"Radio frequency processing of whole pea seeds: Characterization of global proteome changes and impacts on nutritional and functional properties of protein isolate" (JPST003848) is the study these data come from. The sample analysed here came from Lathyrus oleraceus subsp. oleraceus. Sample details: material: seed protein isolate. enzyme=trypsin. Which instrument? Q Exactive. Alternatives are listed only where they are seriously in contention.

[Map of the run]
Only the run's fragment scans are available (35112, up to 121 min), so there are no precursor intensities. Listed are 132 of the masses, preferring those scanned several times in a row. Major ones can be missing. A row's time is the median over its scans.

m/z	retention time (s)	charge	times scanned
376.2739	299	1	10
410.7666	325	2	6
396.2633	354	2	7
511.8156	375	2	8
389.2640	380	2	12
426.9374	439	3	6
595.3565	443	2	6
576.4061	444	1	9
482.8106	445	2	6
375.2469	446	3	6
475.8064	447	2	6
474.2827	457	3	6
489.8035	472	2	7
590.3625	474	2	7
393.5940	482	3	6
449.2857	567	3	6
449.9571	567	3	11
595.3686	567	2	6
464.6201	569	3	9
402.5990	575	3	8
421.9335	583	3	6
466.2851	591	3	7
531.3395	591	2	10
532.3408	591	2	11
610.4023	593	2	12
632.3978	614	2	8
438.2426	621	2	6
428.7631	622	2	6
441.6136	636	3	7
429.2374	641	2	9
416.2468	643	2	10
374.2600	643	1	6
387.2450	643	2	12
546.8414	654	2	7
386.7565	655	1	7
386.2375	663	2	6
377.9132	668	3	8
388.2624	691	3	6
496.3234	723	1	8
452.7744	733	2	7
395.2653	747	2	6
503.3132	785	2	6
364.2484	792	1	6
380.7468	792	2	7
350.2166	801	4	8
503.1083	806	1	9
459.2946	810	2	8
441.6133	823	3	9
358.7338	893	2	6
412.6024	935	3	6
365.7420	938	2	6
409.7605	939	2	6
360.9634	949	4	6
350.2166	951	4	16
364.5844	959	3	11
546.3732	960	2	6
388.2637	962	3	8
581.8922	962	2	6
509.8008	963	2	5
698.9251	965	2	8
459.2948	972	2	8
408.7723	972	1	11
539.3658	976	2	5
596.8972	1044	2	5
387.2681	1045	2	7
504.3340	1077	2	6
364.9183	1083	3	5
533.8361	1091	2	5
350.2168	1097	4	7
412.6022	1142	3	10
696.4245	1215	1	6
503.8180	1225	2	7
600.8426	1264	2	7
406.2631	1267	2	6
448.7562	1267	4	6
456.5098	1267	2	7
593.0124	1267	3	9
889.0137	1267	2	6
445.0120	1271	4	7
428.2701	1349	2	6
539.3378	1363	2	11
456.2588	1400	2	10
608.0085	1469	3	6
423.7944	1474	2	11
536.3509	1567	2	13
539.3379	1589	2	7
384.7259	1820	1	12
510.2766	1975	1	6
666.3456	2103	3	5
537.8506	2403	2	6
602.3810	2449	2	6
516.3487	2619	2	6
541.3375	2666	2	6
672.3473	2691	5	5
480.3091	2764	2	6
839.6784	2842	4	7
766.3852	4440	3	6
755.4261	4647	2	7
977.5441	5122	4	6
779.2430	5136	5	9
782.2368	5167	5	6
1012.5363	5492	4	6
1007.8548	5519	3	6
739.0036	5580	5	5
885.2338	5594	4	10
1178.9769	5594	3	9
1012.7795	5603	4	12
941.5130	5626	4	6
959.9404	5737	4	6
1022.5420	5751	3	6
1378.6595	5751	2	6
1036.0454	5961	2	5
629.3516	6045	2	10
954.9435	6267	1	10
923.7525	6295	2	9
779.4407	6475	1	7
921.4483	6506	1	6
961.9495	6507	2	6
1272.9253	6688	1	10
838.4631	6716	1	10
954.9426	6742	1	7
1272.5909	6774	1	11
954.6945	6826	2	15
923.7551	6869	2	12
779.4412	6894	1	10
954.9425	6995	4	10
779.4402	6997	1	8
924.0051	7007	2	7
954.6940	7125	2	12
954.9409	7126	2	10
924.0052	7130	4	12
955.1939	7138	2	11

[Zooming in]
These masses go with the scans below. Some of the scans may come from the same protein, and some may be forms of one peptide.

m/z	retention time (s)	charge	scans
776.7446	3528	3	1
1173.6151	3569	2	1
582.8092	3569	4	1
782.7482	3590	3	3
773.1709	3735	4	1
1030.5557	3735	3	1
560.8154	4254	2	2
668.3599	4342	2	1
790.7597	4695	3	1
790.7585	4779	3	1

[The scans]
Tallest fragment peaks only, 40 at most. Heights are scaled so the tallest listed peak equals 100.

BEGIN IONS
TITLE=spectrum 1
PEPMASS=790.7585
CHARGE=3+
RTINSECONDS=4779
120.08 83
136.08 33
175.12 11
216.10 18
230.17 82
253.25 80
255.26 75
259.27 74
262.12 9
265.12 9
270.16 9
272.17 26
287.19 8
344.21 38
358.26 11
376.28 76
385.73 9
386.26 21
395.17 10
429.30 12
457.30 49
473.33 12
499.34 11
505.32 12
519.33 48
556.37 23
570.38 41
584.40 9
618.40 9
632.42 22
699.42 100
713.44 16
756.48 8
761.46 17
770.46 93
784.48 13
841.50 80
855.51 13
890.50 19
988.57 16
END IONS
Matched peaks:
y1 +K(tmt) 376.28
y2 +E(me) 519.33
y3 +I 632.42
y4 +E 761.46
y5 +E 890.50
b1 +(tmt)-N 344.21
b2 +I 457.30
b3 +L 570.38
b4 +E 699.42
b5 +A 770.46
b6 +A 841.50
b7 +F 988.57
y1-18 358.26
a2 429.30
NT internal 216.10
FN internal 262.12
immonium F 120.08
immonium Y 136.08
tag ion 230.17
Plausible peptides:
1) (tmt)-NILEAAFNTNYEEIE(me)K(tmt), 0.80
2) (tmt)-NILEAAFNTNYEE(me)IEK(tmt), 0.05
Protein: Vicilin 47k (vc-2, D3VNE0)

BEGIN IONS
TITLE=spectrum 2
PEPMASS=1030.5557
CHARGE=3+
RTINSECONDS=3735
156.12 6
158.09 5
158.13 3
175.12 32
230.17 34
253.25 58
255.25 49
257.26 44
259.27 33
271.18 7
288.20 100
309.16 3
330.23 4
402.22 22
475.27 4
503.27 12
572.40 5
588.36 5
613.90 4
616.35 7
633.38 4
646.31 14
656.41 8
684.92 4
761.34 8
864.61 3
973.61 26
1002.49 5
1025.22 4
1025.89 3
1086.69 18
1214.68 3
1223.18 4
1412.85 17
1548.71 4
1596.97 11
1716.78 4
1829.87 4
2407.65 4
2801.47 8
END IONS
Matched peaks:
y1 +R 175.12
y2 +L 288.20
y5 +NED 646.31
y6 +D 761.34
y18^2 1002.49
b2 +(tmt)-GD 402.22
b3 +T 503.27
b4 +I 616.35
b5 +K(tmt) 973.61
b6 +L 1086.69
b9^2 +PAG 656.41
b10 +T 1412.85
b12 +IA 1596.97
y1-17 158.09
y2-17 271.18
a3 475.27
a4 588.36
TIK(tmt) internal 572.40
tag ion 230.17
Plausible peptides:
1) (tmt)-GDTIK(tmt)LPAGTIAYLANRDDNEDLR, 0.99
Protein: Vicilin 47k (vc-2, D3VNE0)

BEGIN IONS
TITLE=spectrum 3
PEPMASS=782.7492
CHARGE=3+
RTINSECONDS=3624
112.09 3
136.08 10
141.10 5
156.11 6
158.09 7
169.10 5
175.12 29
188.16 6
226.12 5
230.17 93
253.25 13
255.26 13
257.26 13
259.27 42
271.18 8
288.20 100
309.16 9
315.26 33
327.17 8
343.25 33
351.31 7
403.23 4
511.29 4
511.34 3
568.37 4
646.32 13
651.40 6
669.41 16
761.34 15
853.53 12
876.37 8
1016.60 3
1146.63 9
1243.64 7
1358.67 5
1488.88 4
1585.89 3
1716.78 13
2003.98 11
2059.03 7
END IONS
Compared with scan 2, the neutral mass is about 743.42 Da lighter. The peaks in common include scan 2's y1, y2, y5 and y6. Moved by the same mass: scan 2's b12 to 853.53 (b7 here).
Matched peaks:
y1 +R 175.12
y2 +L 288.20
y3 +D 403.23
y5 +NE 646.32
y6 +D 761.34
y7 +D 876.37
y18 2003.98
b1 +(tmt)-L 343.25
b3 +PA 511.34
b4 +G 568.37
b5 +T 669.41
b7 +IA 853.53
b8 +Y 1016.60
b13 1585.89
b17 2059.03
y1-17 158.09
y2-17 271.18
b5-18 651.40
a1 315.26
PA-28 internal 141.10
PA internal 169.10
PAG internal 226.12
PAGT internal 327.17
PAGTIA internal 511.29
immonium R-17 112.09
immonium Y 136.08
tag ion 230.17
Plausible peptides:
1) (tmt)-LPAGTIAYLANRDDNEDLR, 0.99
Protein: Vicilin 47k (vc-2, D3VNE0)

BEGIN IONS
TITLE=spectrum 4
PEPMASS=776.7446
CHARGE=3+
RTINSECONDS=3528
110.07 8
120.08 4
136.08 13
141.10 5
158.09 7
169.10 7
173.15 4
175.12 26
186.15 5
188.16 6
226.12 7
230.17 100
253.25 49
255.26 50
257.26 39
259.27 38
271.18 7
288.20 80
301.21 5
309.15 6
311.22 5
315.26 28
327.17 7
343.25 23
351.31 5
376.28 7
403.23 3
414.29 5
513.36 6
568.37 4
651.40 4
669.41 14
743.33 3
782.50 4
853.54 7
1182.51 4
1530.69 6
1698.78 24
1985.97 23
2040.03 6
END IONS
Against scan 3, the neutral mass is about 18.01 Da lighter. The peaks in common include scan 3's b1, b4, b5, b7, y1, y2 and y3. Shifted by that mass: that scan's y6 to 743.33, y18 to 1985.97.
Matched peaks:
y1 +R 175.12
y2 +L 288.20
y3 +D 403.23
y6 +D(-h2o)NE 743.33
y18 1985.97
b1 +(tmt)-L 343.25
b4 +PAG 568.37
b5 +T 669.41
b6 +I 782.50
b7 +A 853.54
y1-17 158.09
y2-17 271.18
y10-17 1182.51
b5-18 651.40
a1 315.26
PAG internal 226.12
PAGT internal 327.17
immonium Y 136.08
tag ion 230.17
Plausible peptides:
1) (tmt)-LPAGTIAYLANRDD(-h2o)NEDLR, 0.55
2) (tmt)-LPAGTIAYLANRDDNE(-h2o)DLR, 0.15
3) (tmt)-LPAGTIAYLANRD(-h2o)DNEDLR, 0.15
4) other, 0.15
Protein: Vicilin 47k (vc-2, D3VNE0)

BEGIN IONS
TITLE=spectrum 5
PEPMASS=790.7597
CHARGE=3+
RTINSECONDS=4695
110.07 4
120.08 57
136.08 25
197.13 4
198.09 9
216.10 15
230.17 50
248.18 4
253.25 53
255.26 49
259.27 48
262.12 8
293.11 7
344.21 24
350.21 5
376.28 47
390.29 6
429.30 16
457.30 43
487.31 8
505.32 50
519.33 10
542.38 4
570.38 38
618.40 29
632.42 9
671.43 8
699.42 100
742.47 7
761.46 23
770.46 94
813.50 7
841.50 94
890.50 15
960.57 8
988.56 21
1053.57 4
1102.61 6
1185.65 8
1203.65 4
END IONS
Matched peaks:
y1 +K(tmt) 376.28
y2 +E 505.32
y3 +I 618.40
y4 +E(me) 761.46
y5 +E 890.50
y6 +Y 1053.57
b1 +(tmt)-N 344.21
b2 +I 457.30
b3 +L 570.38
b4 +E 699.42
b5 +A 770.46
b6 +A 841.50
b7 +F 988.56
b8 +N 1102.61
b9 +T 1203.65
y2-18 487.31
b9-18 1185.65
a2 429.30
a3 542.38
a4 671.43
a5 742.47
a6 813.50
a7 960.57
NT-18 internal 198.09
NT internal 216.10
FN internal 262.12
YE internal 293.11
immonium F 120.08
immonium Y 136.08
tag ion 230.17
Plausible peptides:
1) (tmt)-NILEAAFNTNYEE(me)IEK(tmt), 0.90
Protein: Vicilin 47k (vc-2, D3VNE0)

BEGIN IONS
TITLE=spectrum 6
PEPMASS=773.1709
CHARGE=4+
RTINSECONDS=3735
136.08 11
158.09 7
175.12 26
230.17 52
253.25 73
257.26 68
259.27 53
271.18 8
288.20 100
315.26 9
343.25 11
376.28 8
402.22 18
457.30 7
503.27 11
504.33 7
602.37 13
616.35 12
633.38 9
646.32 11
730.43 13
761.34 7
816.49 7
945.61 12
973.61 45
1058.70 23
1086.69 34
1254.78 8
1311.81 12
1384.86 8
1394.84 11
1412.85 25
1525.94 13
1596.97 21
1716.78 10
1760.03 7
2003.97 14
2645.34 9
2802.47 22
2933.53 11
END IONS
The same neutral mass as scan 2, in a different charge state and at about the same time. The peaks in common include that scan's b5, b6, b10, b12, y1, y2, y5 and y6.
Matched peaks:
y1 +R 175.12
y2 +L 288.20
y5 +NED 646.32
y6 +D 761.34
y18 2003.97
b2 +(tmt)-GD 402.22
b3 +T 503.27
b4 +I 616.35
b5 +K(tmt) 973.61
b6 +L 1086.69
b8 +PA 1254.78
b9 +G 1311.81
b10 +T 1412.85
b11 +I 1525.94
b12 +A 1596.97
b13 +Y 1760.03
b22 2802.47
y1-17 158.09
y2-17 271.18
b10-18 1394.84
a5 945.61
a6 1058.70
a10 1384.86
immonium Y 136.08
tag ion 230.17
Plausible peptides:
1) (tmt)-GDTIK(tmt)LPAGTIAYLANRDDNEDLR, 0.99
Protein: Vicilin 47k (vc-2, D3VNE0)

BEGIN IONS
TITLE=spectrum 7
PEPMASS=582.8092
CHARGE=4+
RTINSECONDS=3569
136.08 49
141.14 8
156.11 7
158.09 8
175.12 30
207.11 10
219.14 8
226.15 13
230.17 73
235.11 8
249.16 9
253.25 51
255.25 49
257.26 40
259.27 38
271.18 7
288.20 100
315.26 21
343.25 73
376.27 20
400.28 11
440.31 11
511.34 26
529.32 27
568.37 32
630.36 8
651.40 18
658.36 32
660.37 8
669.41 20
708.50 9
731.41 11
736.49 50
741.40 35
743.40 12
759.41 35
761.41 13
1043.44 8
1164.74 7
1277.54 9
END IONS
Matched peaks:
y1 +R 175.12
y2 +L 288.20
b1 +(tmt)-L 343.25
b2 +P 440.31
b3 +A 511.34
b4 +G 568.37
b5 +T 669.41
y1-17 158.09
y2-17 271.18
b5-18 651.40
a1 315.26
immonium Y 136.08
tag ion 230.17
Plausible peptides:
1) (tmt)-LPAGTIAYLANRDDNED(-h2o)LR, 0.10
2) (tmt)-LPAGTIAYLANRD(-h2o)DNEDLR, 0.10
3) (tmt)-LPAGTIAYLANRDD(-h2o)NEDLR, 0.10
4) other, 0.70
Protein: Vicilin 47k (vc-2, D3VNE0), if the peptide is right

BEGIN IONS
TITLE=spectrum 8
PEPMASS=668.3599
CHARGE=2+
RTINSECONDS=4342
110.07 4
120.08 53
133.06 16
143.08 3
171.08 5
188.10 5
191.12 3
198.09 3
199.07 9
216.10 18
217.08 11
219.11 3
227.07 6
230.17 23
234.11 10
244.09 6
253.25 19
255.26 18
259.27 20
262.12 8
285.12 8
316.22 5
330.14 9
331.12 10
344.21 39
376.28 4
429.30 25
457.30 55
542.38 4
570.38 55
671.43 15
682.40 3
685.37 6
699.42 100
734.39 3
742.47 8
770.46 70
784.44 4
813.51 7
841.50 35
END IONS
Against scan 5, the neutral mass is about 1034.55 Da lighter. Shared peaks include that scan's b1, b2, b3, b4, b5 and b6.
Matched peaks:
y1 +N 133.06
y2 +T 234.11
b1 +(tmt)-N 344.21
b2 +I 457.30
b3 +L 570.38
b4 +E 699.42
b5 +A 770.46
b6 +A 841.50
y2-18 216.10
y2-17 217.08
y3-18 330.14
y3-17 331.12
b4-17 682.40
a1 316.22
a2 429.30
a3 542.38
a4 671.43
a5 742.47
a6 813.51
AA internal 143.08
AF-28 internal 191.12
AF internal 219.11
FN internal 262.12
immonium F 120.08
tag ion 230.17
Plausible peptides:
1) (tmt)-NILEAAFNTN, 0.99
Protein: Vicilin 47k (vc-2, D3VNE0)

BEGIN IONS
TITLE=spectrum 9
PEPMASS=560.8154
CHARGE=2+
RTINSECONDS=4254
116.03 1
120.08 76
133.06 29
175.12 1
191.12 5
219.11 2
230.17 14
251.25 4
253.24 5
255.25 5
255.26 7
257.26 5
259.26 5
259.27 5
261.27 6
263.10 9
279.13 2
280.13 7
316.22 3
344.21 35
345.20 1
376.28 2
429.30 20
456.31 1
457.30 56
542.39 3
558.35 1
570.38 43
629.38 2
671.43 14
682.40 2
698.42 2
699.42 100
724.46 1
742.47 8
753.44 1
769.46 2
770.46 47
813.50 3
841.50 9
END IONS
Compared with scan 8, the neutral mass is about 215.09 Da lighter. Recurring here: scan 8's b1, b2, b3, b4, b5, b6 and y1.
Matched peaks:
y1 +N 133.06
y2 +F 280.13
b1 +(tmt)-N 344.21
b2 +I 457.30
b3 +L 570.38
b4 +E 699.42
b5 +A 770.46
b6 +A 841.50
y1-17 116.03
y2-17 263.10
b4-17 682.40
b5-17 753.44
a1 316.22
a2 429.30
a3 542.39
a4 671.43
a5 742.47
a6 813.50
AF-28 internal 191.12
AF internal 219.11
immonium F 120.08
tag ion 230.17
Plausible peptides:
1) (tmt)-NILEAAFN, 0.99
Protein: Vicilin 47k (vc-2, D3VNE0)

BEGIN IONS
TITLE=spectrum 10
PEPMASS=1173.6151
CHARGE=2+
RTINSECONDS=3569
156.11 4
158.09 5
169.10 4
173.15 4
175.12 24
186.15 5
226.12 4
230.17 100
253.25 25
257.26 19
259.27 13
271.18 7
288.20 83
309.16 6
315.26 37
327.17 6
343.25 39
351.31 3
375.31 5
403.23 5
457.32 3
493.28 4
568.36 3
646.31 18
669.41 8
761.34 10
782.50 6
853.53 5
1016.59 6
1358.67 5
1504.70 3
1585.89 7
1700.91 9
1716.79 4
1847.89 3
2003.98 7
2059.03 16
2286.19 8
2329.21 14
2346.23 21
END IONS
The same neutral mass as scan 3, at another charge. The peaks in common include that scan's b13, b17, y1, y2, y3, y5, y6 and y18.
Matched peaks:
y1 +R 175.12
y2 +L 288.20
y3 +D 403.23
y5 +NE 646.31
y6 +D 761.34
y18 2003.98
b1 +(tmt)-L 343.25
b4 +PAG 568.36
b5 +T 669.41
b6 +I 782.50
b7 +A 853.53
b8 +Y 1016.59
b13 1585.89
b14 +D 1700.91
b17 +NED 2059.03
y1-17 158.09
y2-17 271.18
a1 315.26
parent 2346.23
PA internal 169.10
PAG internal 226.12
PAGT internal 327.17
tag ion 230.17
Plausible peptides:
1) (tmt)-LPAGTIAYLANRDDNEDLR, 0.99
Protein: Vicilin 47k (vc-2, D3VNE0)

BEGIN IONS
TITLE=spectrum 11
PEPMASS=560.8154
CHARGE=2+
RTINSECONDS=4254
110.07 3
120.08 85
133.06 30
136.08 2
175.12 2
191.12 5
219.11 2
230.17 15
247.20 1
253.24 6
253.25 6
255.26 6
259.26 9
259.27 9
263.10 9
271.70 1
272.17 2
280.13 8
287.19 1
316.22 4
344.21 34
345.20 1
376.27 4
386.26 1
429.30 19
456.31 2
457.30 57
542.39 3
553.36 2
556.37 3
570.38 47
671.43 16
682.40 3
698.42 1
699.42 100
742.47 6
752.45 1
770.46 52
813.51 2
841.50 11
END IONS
Same precursor as scan 9 and at about the same time. The peaks in common include that scan's b1, b2, b3, b4, b5, b6, y1 and y2.
Matched peaks:
y1 +N 133.06
y2 +F 280.13
b1 +(tmt)-N 344.21
b2 +I 457.30
b3 +L 570.38
b4 +E 699.42
b5 +A 770.46
b6 +A 841.50
y2-17 263.10
b3-17 553.36
b4-17 682.40
b5-18 752.45
a1 316.22
a2 429.30
a3 542.39
a4 671.43
a5 742.47
a6 813.51
AF-28 internal 191.12
AF internal 219.11
immonium F 120.08
tag ion 230.17
Plausible peptides:
1) (tmt)-NILEAAFN, 0.99
Protein: Vicilin 47k (vc-2, D3VNE0)

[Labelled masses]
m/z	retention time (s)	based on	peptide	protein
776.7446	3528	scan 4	(tmt)-LPAGTIAYLANRDD(-h2o)NEDLR (site uncertain)	vc-2
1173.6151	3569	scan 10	(tmt)-LPAGTIAYLANRDDNEDLR	vc-2
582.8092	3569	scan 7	(tmt)-LPAGTIAYLANRDDNED(-h2o)LR (only a guess)	vc-2, if the peptide is right
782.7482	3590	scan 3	(tmt)-LPAGTIAYLANRDDNEDLR	vc-2
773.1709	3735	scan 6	(tmt)-GDTIK(tmt)LPAGTIAYLANRDDNEDLR	vc-2
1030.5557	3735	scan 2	(tmt)-GDTIK(tmt)LPAGTIAYLANRDDNEDLR	vc-2
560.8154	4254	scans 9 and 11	(tmt)-NILEAAFN	vc-2
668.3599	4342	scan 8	(tmt)-NILEAAFNTN	vc-2
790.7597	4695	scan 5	(tmt)-NILEAAFNTNYEE(me)IEK(tmt)	vc-2
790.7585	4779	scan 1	(tmt)-NILEAAFNTNYEEIE(me)K(tmt) (site uncertain)	vc-2

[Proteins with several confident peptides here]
- Scans 1, 2, 3, 4, 5, 6, 8, 9, 10 and 11: 5 peptides of Vicilin 47k (vc-2, D3VNE0). These scans cover residues 122-145 and 180-195 of its 441 residues. Scan 7 may belong here too.